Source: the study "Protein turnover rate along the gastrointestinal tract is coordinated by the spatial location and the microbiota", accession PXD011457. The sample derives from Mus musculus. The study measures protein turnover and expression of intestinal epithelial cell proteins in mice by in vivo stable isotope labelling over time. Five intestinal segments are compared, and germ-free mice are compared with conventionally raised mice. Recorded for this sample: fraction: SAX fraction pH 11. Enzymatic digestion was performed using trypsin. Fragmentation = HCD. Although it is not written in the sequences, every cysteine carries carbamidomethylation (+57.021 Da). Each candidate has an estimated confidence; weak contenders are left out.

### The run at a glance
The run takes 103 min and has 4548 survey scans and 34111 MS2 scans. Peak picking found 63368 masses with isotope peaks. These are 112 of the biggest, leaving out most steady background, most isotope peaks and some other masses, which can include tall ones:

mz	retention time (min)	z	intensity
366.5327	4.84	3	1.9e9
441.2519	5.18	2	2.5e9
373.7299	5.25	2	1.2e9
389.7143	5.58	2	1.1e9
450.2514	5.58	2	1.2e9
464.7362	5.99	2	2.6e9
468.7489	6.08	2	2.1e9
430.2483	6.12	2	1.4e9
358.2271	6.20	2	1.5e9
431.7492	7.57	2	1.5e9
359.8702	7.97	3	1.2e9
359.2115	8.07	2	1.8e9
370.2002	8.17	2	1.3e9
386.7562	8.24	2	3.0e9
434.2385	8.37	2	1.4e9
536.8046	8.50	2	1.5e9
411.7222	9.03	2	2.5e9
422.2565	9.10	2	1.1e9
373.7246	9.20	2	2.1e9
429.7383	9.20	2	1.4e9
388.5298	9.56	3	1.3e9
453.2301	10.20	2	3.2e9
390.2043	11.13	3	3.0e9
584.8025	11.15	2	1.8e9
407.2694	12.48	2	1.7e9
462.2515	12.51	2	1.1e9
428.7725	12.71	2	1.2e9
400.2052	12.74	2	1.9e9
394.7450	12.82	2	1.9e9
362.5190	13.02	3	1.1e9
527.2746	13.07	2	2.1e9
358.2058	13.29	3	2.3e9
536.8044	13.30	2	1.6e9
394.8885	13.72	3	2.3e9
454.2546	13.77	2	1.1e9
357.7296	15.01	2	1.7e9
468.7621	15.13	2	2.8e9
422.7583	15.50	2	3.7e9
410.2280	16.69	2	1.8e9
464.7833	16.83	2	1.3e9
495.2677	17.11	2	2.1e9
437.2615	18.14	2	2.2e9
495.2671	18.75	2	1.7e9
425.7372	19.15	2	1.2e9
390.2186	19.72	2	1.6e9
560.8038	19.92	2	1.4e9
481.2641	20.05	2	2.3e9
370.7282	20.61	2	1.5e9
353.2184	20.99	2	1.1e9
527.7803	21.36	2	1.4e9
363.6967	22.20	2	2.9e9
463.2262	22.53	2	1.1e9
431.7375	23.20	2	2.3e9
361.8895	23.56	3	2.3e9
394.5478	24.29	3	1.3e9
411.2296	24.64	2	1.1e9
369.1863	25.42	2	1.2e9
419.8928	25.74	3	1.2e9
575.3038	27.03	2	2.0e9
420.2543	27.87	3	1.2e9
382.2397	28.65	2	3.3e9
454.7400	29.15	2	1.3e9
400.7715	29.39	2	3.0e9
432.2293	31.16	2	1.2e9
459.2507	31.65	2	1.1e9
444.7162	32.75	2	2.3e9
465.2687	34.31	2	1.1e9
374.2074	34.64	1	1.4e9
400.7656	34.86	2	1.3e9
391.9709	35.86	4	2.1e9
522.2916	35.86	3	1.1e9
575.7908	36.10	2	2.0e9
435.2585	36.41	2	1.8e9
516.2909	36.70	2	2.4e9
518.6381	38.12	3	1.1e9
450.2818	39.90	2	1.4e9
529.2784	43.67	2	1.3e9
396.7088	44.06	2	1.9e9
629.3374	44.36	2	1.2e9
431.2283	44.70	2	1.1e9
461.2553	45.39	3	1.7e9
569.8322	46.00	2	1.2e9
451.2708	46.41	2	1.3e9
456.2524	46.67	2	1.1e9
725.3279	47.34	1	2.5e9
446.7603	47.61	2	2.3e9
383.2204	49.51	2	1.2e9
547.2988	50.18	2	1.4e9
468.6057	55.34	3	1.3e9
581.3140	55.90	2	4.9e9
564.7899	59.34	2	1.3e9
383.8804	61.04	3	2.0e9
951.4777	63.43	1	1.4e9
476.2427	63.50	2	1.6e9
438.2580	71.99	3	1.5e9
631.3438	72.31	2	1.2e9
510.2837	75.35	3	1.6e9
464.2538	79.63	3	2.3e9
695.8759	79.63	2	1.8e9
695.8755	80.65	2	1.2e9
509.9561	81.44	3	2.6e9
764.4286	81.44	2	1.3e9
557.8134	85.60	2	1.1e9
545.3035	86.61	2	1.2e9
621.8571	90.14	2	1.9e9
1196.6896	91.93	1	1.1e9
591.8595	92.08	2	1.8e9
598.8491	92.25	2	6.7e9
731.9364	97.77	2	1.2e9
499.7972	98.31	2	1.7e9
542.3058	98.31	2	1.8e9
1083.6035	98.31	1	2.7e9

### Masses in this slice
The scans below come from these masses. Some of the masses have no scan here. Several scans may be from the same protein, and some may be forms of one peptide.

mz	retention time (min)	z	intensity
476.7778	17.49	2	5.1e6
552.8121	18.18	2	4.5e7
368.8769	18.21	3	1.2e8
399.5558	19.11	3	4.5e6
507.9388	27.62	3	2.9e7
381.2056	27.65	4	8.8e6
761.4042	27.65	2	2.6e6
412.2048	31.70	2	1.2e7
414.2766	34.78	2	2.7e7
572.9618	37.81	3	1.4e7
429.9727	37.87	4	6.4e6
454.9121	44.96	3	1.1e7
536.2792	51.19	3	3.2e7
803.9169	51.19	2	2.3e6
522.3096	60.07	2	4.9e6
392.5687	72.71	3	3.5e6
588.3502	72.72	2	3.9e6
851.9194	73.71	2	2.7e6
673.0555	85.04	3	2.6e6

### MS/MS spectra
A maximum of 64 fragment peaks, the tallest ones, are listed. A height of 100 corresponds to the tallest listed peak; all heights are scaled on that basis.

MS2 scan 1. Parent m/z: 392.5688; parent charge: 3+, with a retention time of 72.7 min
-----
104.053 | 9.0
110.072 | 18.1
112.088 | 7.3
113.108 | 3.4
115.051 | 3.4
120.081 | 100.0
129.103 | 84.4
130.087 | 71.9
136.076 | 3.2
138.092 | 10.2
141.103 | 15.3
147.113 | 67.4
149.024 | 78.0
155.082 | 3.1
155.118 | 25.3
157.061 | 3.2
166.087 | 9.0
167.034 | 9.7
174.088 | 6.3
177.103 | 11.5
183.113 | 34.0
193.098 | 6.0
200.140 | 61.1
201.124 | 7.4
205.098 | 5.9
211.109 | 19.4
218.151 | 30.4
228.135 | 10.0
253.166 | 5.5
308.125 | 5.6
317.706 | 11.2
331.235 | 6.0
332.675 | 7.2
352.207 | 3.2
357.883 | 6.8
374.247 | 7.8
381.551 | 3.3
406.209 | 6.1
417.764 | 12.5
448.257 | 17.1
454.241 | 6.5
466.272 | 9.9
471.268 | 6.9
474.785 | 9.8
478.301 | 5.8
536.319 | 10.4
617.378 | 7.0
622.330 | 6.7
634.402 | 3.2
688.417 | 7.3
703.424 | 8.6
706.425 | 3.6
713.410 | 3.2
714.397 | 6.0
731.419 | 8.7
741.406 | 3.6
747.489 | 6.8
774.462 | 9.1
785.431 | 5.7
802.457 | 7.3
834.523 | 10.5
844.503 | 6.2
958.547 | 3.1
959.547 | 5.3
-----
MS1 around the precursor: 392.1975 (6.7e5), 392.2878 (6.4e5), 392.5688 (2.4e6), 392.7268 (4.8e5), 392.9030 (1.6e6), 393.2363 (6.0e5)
ID: NLNSLRFLAK
Assignment confidence: near certain, 99%
From: Glutamyl-tRNA(Gln) amidotransferase subunit B, mitochondrial (Gatb, Q99JT1)
Peak labels: 120.08 (imm(F)), 129.10 (y1-H2O), 130.09 (y1-NH3), 147.11 (y1), 200.14 (a2), 218.15 (y2), 211.11 (b2-NH3), 417.76 (y7++), 317.71 (y5++), 834.52 (y7), 228.14 (b2), 466.27 (y8-NH3++), 474.79 (y8++), 374.25 (y6++), 201.12 (y2-NH3), 112.09 (imm(R-NH3)), 617.38 (y5-NH3), 471.27 (b8-NH3++), 747.49 (y6), 331.24 (y3), 478.30 (y4), 634.40 (y5), 958.55 (b8)

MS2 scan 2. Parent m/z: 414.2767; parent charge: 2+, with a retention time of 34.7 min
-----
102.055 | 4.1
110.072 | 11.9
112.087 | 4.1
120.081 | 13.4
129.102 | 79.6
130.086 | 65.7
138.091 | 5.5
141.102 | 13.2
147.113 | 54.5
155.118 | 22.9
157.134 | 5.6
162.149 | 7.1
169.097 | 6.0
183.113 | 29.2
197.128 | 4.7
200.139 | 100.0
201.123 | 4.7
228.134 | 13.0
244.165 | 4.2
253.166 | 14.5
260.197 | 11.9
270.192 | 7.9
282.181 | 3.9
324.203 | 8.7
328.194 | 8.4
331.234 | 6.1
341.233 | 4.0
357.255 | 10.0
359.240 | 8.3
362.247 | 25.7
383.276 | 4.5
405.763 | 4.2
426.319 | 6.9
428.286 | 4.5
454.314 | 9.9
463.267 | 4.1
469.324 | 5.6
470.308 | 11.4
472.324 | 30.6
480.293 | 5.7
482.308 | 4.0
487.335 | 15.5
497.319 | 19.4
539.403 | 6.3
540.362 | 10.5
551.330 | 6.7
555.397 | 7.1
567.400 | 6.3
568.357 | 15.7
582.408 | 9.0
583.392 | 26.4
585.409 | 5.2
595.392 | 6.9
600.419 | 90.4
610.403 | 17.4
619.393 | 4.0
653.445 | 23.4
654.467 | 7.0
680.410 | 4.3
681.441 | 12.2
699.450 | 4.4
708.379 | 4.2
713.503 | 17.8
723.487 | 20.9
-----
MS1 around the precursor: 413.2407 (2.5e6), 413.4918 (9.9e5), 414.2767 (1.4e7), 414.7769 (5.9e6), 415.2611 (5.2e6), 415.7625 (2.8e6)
ID: NLLRALK
Assignment confidence: near certain, 99%
From: Chloride intracellular channel protein 6 (Clic6, Q8BHB9)
Peak labels: 200.14 (a2), 600.42 (y5), 129.10 (y1-H2O), 130.09 (y1-NH3), 147.11 (y1), 583.39 (y5-NH3), 653.45 (a6), 497.32 (b4), 713.50 (y6), 568.36 (b5), 487.34 (y4), 228.13 (b2), 681.44 (b6), 260.20 (y2), 470.31 (y4-NH3), 540.36 (a5), 357.26 (y6++), 454.31 (internal LLRA), 270.19 (internal LR), 551.33 (b5-NH3), 331.23 (y3), 480.29 (b4-NH3), 469.32 (y4-H2O), 383.28 (internal LLR), 405.76 (prec-NH3++), 112.09 (imm(R-NH3))

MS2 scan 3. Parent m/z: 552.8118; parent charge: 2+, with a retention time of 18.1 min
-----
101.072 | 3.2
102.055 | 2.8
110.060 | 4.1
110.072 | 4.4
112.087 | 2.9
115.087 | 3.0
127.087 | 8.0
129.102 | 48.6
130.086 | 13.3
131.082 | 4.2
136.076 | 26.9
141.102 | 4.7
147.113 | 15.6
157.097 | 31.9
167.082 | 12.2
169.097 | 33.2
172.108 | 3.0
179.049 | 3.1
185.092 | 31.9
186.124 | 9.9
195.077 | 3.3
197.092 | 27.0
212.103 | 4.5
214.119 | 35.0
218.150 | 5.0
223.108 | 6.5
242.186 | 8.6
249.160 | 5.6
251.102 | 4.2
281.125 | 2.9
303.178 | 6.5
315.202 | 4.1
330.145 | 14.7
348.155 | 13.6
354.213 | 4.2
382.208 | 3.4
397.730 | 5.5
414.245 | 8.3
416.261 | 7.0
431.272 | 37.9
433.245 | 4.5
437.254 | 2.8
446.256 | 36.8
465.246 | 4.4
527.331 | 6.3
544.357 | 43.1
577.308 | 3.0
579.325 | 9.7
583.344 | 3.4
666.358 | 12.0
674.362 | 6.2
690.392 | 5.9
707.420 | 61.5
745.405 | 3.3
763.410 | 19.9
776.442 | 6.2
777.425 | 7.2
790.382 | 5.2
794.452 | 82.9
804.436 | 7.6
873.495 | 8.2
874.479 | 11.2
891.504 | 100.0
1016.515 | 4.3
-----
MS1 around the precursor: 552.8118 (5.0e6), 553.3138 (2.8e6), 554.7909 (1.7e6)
ID: VNPSYIGRAK
Assignment confidence: near certain, 99%
From: Polymeric immunoglobulin receptor (Pigr, O70570)
Peak labels: 891.50 (y8), 794.45 (y7), 707.42 (y6), 129.10 (y1-H2O), 544.36 (y5), 431.27 (y4), 446.26 (y8++), 214.12 (b2), 157.10 (internal PS-CO), 185.09 (internal PS), 197.09 (b2-NH3), 136.08 (imm(Y)), 147.11 (y1), 330.15 (internal PSY-H2O), 348.16 (internal PSY), 130.09 (y1-NH3), 167.08 (internal PS-H2O), 874.48 (y8-NH3), 186.12 (a2), 414.25 (y4-NH3), 873.50 (y8-H2O), 777.43 (y7-NH3), 223.11 (internal SY-CO), 527.33 (y5-NH3), 776.44 (y7-H2O), 674.36 (internal PSYIGR), 690.39 (y6-NH3), 397.73 (y7++), 218.15 (y2), 212.10 (internal NP), 251.10 (internal SY), 354.21 (y6++), 112.09 (imm(R-NH3)), 437.25 (y8-H2O++)

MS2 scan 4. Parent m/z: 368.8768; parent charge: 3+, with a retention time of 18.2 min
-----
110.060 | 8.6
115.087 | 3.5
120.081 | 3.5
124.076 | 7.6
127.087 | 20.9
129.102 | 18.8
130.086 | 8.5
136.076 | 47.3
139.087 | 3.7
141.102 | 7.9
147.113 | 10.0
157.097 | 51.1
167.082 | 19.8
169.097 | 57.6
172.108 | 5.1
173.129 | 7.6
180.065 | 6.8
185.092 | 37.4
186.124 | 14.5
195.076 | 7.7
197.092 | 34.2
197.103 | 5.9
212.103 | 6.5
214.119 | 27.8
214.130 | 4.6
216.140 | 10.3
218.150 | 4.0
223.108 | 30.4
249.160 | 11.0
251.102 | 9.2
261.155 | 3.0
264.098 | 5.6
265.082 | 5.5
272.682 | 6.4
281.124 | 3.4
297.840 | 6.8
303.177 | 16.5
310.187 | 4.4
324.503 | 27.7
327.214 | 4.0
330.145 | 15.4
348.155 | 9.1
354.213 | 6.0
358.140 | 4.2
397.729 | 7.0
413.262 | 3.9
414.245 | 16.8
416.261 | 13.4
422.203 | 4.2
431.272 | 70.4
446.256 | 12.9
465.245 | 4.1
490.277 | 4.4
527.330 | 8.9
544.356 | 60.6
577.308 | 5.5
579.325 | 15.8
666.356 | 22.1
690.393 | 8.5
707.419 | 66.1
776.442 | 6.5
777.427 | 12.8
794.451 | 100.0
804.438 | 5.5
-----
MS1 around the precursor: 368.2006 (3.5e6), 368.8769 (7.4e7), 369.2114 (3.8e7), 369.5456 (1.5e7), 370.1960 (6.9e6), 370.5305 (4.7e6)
Same neutral mass as scan 3, in a different charge state and at about the same time. Shared peaks include that scan's y2, y4, y5, y6, y6++, y7, y7++ and y8++.
ID: VNPSYIGRAK
Assignment confidence: near certain, 99%
From: Polymeric immunoglobulin receptor (Pigr, O70570)
Peak labels: 794.45 (y7), 431.27 (y4), 707.42 (y6), 544.36 (y5), 157.10 (internal PS-CO), 136.08 (imm(Y)), 185.09 (internal PS), 197.09 (b2-NH3), 223.11 (internal SY-CO), 214.12 (b2), 167.08 (internal PS-H2O), 129.10 (y1-H2O), 414.25 (y4-NH3), 330.15 (internal PSY-H2O), 186.12 (a2), 446.26 (y8++), 777.43 (y7-NH3), 216.14 (y4++), 147.11 (y1), 251.10 (internal SY), 348.16 (internal PSY), 527.33 (y5-NH3), 690.39 (y6-NH3), 130.09 (y1-NH3), 397.73 (y7++), 297.84 (y8+++), 212.10 (internal NP), 776.44 (y7-H2O), 272.68 (y5++), 354.21 (y6++), 214.13 (internal GR), 490.28 (internal YIGR), 327.21 (internal IGR), 218.15 (y2), 413.26 (y4-H2O)

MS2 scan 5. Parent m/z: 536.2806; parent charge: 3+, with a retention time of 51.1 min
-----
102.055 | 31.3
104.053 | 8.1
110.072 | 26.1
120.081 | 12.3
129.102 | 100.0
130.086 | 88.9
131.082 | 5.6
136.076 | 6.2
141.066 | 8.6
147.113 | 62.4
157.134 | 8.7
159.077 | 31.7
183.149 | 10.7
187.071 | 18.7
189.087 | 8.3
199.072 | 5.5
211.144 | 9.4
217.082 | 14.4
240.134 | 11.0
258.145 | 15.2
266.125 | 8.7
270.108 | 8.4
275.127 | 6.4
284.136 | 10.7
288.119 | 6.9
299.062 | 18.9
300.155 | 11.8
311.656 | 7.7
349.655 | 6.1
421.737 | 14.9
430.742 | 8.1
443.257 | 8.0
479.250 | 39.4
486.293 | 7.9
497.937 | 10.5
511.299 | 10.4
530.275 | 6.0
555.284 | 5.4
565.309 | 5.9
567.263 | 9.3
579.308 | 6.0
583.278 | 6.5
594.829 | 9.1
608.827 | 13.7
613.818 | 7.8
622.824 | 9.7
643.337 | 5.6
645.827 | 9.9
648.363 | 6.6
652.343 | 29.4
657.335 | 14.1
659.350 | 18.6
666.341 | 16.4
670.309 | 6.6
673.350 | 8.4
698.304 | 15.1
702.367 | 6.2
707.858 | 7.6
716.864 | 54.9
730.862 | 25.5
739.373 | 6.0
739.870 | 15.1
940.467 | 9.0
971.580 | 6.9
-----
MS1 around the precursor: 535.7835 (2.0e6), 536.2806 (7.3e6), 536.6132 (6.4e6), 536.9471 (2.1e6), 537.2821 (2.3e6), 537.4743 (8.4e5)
ID: DALVRMRDLSSSEK
Assignment confidence: near certain, 99%
From: Dynactin subunit 1 (Dctn1, O08788)
Peak labels: 129.10 (y1-H2O), 130.09 (y1-NH3), 147.11 (y1), 479.25 (b8++), 159.08 (a2), 102.06 (imm(E)), 730.86 (b13++), 187.07 (b2), 666.34 (b12++), 258.15 (y2-H2O), 421.74 (b7++), 657.34 (b12-H2O++), 300.16 (b3), 497.94 (y13+++), 645.83 (y11-NH3++), 622.82 (b11++), 940.47 (b8-NH3), 104.05 (imm(M)), 613.82 (b11-H2O++), 702.37 (y12-NH3++), 579.31 (b10++), 530.28 (prec-H2O+++)

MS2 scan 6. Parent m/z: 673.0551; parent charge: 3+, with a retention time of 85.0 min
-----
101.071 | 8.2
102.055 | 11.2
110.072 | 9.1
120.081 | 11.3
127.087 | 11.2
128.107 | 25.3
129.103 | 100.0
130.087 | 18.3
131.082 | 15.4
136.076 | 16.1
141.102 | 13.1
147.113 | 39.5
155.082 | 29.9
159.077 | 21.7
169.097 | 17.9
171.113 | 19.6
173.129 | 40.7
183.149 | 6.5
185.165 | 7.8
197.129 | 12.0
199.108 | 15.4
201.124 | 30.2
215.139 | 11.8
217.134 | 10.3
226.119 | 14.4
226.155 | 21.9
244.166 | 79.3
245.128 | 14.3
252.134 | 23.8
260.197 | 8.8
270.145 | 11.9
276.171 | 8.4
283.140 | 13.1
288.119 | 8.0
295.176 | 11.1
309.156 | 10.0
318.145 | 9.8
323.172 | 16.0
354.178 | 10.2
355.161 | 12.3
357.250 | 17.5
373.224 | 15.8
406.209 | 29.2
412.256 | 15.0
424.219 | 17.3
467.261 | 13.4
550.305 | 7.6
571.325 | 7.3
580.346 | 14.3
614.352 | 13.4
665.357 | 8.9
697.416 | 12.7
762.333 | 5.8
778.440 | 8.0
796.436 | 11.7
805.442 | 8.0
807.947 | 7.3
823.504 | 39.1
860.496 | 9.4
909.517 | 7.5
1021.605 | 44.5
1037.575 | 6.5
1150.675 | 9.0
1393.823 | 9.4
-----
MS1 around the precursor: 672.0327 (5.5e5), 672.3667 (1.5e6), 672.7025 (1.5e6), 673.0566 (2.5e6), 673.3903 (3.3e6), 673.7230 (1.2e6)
ID: VTPGPATPFKPTPGQAILPK
Assignment confidence: very likely, 90%
From: Uncharacterized protein C6orf132 homolog (Q91Z58)
Peak labels: 129.10 (y1-H2O), 244.17 (y2), 1021.61 (y10), 173.13 (a2), 147.11 (y1), 823.50 (y8), 201.12 (b2), 252.13 (internal PGP), 226.16 (y2-H2O), 130.09 (y1-NH3), 357.25 (y3), 424.22 (internal PGPAT), 323.17 (internal PGPA), 373.22 (internal PFK), 412.26 (y8++), 226.12 (internal GPA), 580.35 (internal PGQAIL), 467.26 (internal PGQAI), 283.14 (internal PGQ), 697.42 (y13++), 270.15 (internal PAT), 120.08 (imm(F)), 354.18 (internal PGQA), 1393.82 (y13), 860.50 (y17++), 101.07 (imm(Q)), 571.33 (internal PFKPT)

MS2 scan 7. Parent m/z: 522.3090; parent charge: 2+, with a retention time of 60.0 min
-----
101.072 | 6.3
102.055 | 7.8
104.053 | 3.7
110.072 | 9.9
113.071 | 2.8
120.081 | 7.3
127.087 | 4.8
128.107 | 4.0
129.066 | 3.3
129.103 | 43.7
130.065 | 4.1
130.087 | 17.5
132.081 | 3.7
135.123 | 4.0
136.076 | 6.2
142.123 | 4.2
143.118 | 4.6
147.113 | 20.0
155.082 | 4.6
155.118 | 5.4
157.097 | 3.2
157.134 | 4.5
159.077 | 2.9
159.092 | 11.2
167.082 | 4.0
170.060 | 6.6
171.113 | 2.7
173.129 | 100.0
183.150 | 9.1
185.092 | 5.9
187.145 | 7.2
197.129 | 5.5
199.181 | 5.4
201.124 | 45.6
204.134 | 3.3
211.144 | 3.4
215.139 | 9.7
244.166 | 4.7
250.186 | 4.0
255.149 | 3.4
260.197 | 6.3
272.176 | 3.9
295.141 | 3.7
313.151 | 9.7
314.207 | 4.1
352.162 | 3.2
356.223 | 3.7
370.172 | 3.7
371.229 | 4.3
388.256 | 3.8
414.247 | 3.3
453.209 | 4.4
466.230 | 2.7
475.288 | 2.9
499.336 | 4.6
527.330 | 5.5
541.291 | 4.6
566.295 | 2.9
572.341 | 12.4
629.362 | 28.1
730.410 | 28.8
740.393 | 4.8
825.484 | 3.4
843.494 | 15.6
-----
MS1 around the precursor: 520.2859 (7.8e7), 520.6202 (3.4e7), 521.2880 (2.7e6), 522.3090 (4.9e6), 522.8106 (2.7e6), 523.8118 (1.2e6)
ID: SLLTGPSQLK
Assignment confidence: near certain, 99%
From: Phosphoglucomutase-like protein 5 (Pgm5, Q8BZF8)
Peak labels: 173.13 (a2), 201.12 (b2), 129.10 (y1-H2O), 730.41 (y7), 629.36 (y6), 147.11 (y1), 130.09 (y1-NH3), 843.49 (y8), 572.34 (y5), 215.14 (internal LT), 313.15 (internal PSQ), 187.15 (internal LT-CO), 260.20 (y2), 101.07 (imm(Q)), 185.09 (internal PS), 197.13 (internal LT-H2O), 127.09 (internal GP-CO), 155.08 (internal GP), 371.23 (y3-NH3), 314.21 (b3), 167.08 (internal PS-H2O), 388.26 (y3), 295.14 (internal PSQ-H2O), 370.17 (internal GPSQ), 825.48 (y8-H2O), 157.10 (internal PS-CO), 475.29 (y4), 159.08 (internal TG)

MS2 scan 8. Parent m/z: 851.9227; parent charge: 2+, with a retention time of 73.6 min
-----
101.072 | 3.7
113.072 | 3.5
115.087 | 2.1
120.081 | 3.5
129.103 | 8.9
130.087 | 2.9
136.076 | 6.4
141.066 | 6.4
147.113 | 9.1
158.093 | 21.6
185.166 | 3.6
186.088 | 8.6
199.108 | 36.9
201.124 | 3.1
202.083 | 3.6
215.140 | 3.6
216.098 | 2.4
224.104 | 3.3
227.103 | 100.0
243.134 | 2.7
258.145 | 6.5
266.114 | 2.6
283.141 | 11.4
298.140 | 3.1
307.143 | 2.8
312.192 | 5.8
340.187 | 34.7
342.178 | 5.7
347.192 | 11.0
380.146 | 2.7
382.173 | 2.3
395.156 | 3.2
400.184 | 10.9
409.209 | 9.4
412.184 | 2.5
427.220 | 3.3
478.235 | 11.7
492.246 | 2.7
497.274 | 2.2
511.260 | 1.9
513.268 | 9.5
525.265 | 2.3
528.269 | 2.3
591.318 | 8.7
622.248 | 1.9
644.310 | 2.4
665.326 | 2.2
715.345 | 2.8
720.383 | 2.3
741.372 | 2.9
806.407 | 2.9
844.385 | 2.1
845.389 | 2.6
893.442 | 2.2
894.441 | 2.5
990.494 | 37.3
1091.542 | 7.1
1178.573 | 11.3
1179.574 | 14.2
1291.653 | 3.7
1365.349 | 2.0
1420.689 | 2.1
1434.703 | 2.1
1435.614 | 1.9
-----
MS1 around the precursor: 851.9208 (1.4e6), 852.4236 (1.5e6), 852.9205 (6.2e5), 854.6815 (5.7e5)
ID: NAPELSTPSSQLMAEK
Assignment confidence: near certain, 99%
From: Uncharacterized protein C6orf132 homolog (Q91Z58)
Peak labels: 990.49 (y9), 340.19 (internal PEL), 158.09 (a2), 1179.57 (y11 isotope), 478.24 (y4), 283.14 (b3), 1178.57 (y11), 347.19 (y3), 400.18 (internal PSSQ), 513.27 (internal PSSQL), 147.11 (y1), 129.10 (y1-H2O), 591.32 (y5), 186.09 (b2), 1091.54 (y10), 258.15 (y2-H2O), 101.07 (imm(Q)), 1291.65 (y12), 427.22 (internal PELS), 395.16 (b4-NH3), 298.14 (internal APE), 806.41 (y7), 130.09 (y1-NH3), 266.11 (b3-NH3), 412.18 (b4), 894.44 (y8 isotope), 644.31 (internal PSSQLM), 525.27 (b5), 528.27 (internal PELST), 893.44 (y8), 497.27 (a5), 1420.69 (y13)

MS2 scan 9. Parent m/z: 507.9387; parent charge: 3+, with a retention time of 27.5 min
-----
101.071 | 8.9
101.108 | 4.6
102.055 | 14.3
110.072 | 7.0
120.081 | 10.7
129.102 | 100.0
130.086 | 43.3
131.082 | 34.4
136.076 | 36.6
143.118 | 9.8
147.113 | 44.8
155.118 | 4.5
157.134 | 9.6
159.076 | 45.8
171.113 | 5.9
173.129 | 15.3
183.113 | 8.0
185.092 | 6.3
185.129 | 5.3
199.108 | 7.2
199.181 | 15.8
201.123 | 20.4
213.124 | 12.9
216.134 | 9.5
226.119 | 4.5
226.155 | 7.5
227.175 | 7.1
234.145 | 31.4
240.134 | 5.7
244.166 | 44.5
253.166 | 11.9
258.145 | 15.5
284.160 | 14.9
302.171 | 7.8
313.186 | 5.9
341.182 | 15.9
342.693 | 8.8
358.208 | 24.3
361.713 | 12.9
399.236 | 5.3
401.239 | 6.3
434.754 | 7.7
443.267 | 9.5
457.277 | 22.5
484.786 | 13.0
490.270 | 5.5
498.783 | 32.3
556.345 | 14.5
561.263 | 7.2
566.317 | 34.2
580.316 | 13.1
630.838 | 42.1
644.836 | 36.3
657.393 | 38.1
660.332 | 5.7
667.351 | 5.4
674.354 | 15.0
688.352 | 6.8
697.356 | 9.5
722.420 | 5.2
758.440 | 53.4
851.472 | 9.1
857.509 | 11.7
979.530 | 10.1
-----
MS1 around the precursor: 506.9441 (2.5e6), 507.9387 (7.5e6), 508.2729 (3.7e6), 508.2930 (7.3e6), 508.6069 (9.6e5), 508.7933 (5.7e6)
ID: LREERLAQYESK
Assignment confidence: near certain, 99%
From: Elongation factor 1-beta (Eef1b, O70251)
Peak labels: 129.10 (y1-H2O), 147.11 (y1), 130.09 (y1-NH3), 136.08 (imm(Y)), 644.84 (b10++), 498.78 (b8++), 234.15 (y2), 102.06 (imm(E)), 580.32 (b9++), 253.17 (b2-NH3), 979.53 (b8-NH3), 216.13 (y2-H2O), 851.47 (b7-NH3), 101.07 (imm(Q)), 342.69 (b5++), 434.75 (b7++), 688.35 (b11++), 313.19 (internal LAQ), 490.27 (b8-NH3++), 667.35 (b5-NH3), 399.24 (b3), 101.11 (imm(K))
Probably mixed in: SAVTTVVNPK (2+), giving 159.08 (b2), 244.17 (y2), 258.15 (b3), 358.21 (y3), 457.28 (y4), 556.35 (y5), 657.39 (y6), 758.44 (y7), 857.51 (y8)

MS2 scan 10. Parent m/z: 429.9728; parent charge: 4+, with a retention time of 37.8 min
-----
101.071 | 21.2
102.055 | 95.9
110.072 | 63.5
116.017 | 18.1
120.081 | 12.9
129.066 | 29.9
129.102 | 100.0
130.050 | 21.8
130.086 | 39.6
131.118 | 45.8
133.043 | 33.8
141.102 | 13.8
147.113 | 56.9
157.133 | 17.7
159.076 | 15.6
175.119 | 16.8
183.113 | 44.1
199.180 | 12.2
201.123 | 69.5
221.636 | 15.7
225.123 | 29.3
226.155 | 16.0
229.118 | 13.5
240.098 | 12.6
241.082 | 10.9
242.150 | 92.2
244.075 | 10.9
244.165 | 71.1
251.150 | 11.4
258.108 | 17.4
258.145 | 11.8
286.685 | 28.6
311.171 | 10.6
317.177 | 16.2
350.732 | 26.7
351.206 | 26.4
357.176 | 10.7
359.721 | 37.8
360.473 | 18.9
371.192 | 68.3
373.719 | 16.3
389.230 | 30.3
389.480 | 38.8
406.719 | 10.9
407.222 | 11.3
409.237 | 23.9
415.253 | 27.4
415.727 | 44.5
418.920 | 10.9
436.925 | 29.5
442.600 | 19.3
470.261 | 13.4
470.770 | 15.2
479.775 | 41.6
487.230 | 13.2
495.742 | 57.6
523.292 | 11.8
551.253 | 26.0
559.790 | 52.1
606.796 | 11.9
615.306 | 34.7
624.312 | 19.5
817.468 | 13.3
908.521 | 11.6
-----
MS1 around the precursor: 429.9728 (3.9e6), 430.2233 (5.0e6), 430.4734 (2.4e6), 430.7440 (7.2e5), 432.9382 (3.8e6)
ID: LQEVECEEQRLRK
Assignment confidence: near certain, 99%
From: Sorting nexin-1 (Snx1, Q9WV80)
Peak labels: 129.10 (y1-H2O), 102.06 (imm(E)), 242.15 (b2), 371.19 (b3), 147.11 (y1), 559.79 (y8++), 479.78 (y7++), 130.09 (y1-NH3), 615.31 (y9-H2O++), 133.04 (imm(C(cam))), 225.12 (b2-NH3), 415.25 (y6++), 350.73 (y5++), 101.07 (imm(Q)), 624.31 (y9++), 470.77 (y7-H2O++), 470.26 (b4), 357.18 (internal QEV)

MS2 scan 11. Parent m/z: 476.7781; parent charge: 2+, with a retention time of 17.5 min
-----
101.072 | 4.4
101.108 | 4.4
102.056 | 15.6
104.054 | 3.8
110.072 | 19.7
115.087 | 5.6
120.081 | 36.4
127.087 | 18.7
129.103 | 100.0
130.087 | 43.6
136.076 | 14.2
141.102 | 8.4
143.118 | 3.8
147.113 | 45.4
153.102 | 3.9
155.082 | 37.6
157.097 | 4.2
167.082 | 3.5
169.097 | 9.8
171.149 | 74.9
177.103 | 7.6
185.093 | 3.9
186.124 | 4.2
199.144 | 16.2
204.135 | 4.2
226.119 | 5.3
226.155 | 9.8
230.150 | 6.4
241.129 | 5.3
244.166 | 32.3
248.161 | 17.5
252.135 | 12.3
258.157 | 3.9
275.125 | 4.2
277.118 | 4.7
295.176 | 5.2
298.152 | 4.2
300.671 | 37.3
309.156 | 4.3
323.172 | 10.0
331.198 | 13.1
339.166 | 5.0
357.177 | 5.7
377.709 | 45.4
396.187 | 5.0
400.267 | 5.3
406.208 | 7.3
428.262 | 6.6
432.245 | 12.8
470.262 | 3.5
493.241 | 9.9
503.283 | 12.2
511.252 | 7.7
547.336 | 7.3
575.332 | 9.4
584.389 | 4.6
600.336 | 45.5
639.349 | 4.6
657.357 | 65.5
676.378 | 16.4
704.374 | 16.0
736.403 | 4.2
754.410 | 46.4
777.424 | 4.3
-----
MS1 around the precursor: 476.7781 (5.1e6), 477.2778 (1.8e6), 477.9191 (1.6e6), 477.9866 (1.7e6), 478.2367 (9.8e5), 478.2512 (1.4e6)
ID: VVPGPATSPK
Assignment confidence: near certain, 99%
From: Uncharacterized protein C6orf132 homolog (Q91Z58)
Peak labels: 129.10 (y1-H2O), 171.15 (a2), 657.36 (y7), 754.41 (y8), 600.34 (y6), 147.11 (y1), 377.71 (y8++), 130.09 (y1-NH3), 155.08 (internal PG), 300.67 (y6++), 244.17 (y2), 127.09 (internal PG-CO), 199.14 (b2), 331.20 (y3), 432.25 (y4), 252.14 (internal PGP), 503.28 (y5), 323.17 (internal PGPA), 226.16 (y2-H2O), 169.10 (internal PA), 141.10 (internal PA-CO), 511.25 (internal PGPATS), 357.18 (internal PATS), 226.12 (internal GPA), 639.35 (y7-H2O), 101.11 (imm(K)), 157.10 (internal SP-CO), 736.40 (y8-H2O), 185.09 (internal SP), 167.08 (internal SP-H2O)

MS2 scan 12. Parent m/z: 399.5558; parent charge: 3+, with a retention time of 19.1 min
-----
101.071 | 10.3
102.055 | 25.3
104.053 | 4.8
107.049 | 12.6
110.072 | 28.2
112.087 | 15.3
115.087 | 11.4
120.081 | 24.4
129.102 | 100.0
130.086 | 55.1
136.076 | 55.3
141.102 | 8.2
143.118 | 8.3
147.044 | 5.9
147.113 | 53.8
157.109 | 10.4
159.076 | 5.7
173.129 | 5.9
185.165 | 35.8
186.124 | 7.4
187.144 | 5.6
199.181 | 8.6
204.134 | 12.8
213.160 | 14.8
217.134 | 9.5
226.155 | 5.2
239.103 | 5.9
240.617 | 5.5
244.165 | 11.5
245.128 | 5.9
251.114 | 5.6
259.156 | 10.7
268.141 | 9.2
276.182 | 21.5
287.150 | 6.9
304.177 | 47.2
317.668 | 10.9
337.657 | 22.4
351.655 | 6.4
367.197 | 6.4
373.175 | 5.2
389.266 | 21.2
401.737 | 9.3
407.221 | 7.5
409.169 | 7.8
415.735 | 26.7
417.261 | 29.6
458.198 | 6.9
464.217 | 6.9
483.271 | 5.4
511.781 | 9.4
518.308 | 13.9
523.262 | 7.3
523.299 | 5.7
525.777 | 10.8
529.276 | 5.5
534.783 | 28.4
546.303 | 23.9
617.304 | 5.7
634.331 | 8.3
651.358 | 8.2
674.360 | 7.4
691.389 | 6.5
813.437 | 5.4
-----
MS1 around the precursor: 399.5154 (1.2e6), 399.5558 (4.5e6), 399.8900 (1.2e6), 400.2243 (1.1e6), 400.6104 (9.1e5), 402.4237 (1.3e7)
ID: RFLEQRYGK
Assignment confidence: near certain, 99%
From: E3 ubiquitin-protein ligase RNF14 (Rnf14, Q9JI90)
Peak labels: 129.10 (y1-H2O), 136.08 (imm(Y)), 130.09 (y1-NH3), 147.11 (y1), 304.18 (b2), 417.26 (b3), 415.74 (b6++), 102.06 (imm(E)), 120.08 (imm(F)), 546.30 (b4), 276.18 (a2), 389.27 (a3), 112.09 (imm(R-NH3)), 518.31 (a4), 204.13 (y2), 317.67 (y5-NH3++), 525.78 (b8++), 101.07 (imm(Q)), 634.33 (y5-NH3), 651.36 (y5), 407.22 (b6-NH3++), 674.36 (b5), 186.12 (y2-H2O), 287.15 (b2-NH3), 367.20 (y3), 523.30 (y4), 529.28 (b4-NH3), 813.44 (b6-NH3)

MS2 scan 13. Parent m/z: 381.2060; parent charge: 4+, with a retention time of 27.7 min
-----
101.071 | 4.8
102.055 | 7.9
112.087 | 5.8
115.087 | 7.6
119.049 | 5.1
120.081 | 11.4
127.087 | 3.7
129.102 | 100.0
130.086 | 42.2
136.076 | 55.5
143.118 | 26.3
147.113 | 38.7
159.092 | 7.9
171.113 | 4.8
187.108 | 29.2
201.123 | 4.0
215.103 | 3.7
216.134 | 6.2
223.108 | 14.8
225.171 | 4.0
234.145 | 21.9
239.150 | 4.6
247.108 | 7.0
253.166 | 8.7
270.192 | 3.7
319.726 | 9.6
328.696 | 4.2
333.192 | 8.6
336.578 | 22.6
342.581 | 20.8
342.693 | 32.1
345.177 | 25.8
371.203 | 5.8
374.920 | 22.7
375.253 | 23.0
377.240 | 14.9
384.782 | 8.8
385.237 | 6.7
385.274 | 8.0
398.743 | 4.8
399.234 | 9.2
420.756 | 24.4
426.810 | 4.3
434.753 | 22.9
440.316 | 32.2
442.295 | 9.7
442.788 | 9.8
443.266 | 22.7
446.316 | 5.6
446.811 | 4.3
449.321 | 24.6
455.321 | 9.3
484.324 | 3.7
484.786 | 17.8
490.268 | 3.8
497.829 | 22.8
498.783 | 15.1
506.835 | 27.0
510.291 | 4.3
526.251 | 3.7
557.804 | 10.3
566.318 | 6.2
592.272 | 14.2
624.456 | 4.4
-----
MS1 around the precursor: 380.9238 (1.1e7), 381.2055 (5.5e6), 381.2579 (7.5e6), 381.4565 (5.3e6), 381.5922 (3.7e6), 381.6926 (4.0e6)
Same neutral mass as scan 9, at another charge and at about the same time. Shared peaks include scan 9's b3, b5++, b7++, b8++, y1 and y2.
ID: LREERLAQYESK
Assignment confidence: near certain, 99%
From: Elongation factor 1-beta (Eef1b, O70251)
Peak labels: 129.10 (y1-H2O), 136.08 (imm(Y)), 130.09 (y1-NH3), 147.11 (y1), 342.69 (b5++), 345.18 (y3-H2O), 434.75 (b7++), 234.15 (y2), 498.78 (b8++), 399.23 (b3), 253.17 (b2-NH3), 102.06 (imm(E)), 216.13 (y2-H2O), 112.09 (imm(R-NH3)), 101.07 (imm(Q)), 490.27 (b8-NH3++), 127.09 (b2-NH3++), 270.19 (b2), 526.25 (y4)

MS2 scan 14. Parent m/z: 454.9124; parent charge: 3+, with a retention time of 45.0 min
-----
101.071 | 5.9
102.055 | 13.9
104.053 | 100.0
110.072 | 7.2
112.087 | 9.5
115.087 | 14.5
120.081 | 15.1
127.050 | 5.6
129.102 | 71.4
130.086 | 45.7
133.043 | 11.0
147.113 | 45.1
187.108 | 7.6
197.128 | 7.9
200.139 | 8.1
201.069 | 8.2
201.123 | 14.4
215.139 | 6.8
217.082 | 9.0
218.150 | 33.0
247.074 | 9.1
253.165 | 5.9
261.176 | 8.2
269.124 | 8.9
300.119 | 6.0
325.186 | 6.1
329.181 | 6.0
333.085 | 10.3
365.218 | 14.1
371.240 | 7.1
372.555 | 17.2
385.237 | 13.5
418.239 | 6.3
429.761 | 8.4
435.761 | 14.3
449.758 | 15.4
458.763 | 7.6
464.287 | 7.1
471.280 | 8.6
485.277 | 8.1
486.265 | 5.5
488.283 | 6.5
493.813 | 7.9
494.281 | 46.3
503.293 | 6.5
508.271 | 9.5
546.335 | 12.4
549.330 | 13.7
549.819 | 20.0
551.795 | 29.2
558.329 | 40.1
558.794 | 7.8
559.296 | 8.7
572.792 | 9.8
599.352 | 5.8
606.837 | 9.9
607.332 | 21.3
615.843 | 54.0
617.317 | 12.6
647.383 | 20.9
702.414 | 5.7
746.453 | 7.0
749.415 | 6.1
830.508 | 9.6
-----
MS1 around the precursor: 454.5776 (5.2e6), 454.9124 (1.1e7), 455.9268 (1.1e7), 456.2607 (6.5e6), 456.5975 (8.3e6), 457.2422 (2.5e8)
ID: MDERTLLREAK at M+1
Assignment confidence: near certain, 99%
From: TraB domain-containing protein (Trabd, Q99JY4)
Peak labels: 104.05 (imm(M)), 129.10 (y1-H2O), 615.84 (y10++), 130.09 (y1-NH3), 147.11 (y1), 558.33 (y9++), 218.15 (y2), 607.33 (y10-NH3++), 549.82 (y9-NH3++), 372.56 (y9+++), 201.12 (y2-NH3), 102.06 (imm(E)), 549.33 (y9-H2O++), 606.84 (y10-H2O++), 572.79 (b9++), 830.51 (y7), 508.27 (b8++), 112.09 (imm(R-NH3)), 247.07 (b2), 200.14 (y2-H2O), 197.13 (internal TL-H2O), 493.81 (y8++), 371.24 (internal RTL), 215.14 (internal TL), 503.29 (y4), 329.18 (y3-H2O), 599.35 (y5-NH3), 486.27 (y4-NH3)

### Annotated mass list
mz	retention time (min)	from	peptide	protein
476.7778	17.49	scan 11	VVPGPATSPK	Uncharacterized protein C6orf132 homolog (Q91Z58)
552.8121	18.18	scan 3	VNPSYIGRAK	Pigr
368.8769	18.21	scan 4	VNPSYIGRAK	Pigr
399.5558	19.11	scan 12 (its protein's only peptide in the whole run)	RFLEQRYGK	Rnf14 (rests on one peptide)
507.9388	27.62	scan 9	LREERLAQYESK	Eef1b
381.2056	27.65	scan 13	LREERLAQYESK	Eef1b
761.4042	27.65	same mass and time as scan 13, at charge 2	LREERLAQYESK	Eef1b
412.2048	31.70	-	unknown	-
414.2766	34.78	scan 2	NLLRALK	Clic6
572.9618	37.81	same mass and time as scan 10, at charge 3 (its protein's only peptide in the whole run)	LQEVECEEQRLRK	Snx1 (rests on one peptide)
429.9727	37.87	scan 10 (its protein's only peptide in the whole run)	LQEVECEEQRLRK	Snx1 (rests on one peptide)
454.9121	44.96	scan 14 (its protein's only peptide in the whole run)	MDERTLLREAK at M+1	Trabd (rests on one peptide)
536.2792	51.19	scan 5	DALVRMRDLSSSEK	Dctn1
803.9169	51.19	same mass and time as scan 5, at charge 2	DALVRMRDLSSSEK	Dctn1
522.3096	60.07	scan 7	SLLTGPSQLK	Pgm5
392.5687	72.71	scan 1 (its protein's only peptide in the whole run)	NLNSLRFLAK	Gatb (rests on one peptide)
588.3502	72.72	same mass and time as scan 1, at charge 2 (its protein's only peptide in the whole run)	NLNSLRFLAK	Gatb (rests on one peptide)
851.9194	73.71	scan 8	NAPELSTPSSQLMAEK	Uncharacterized protein C6orf132 homolog (Q91Z58)
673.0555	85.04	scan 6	VTPGPATPFKPTPGQAILPK	Uncharacterized protein C6orf132 homolog (Q91Z58)

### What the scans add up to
- Scans 6, 8 and 11: 3 peptides of Uncharacterized protein C6orf132 homolog (Q91Z58). These scans cover residues 629-658 and 719-734 of its 1206 residues.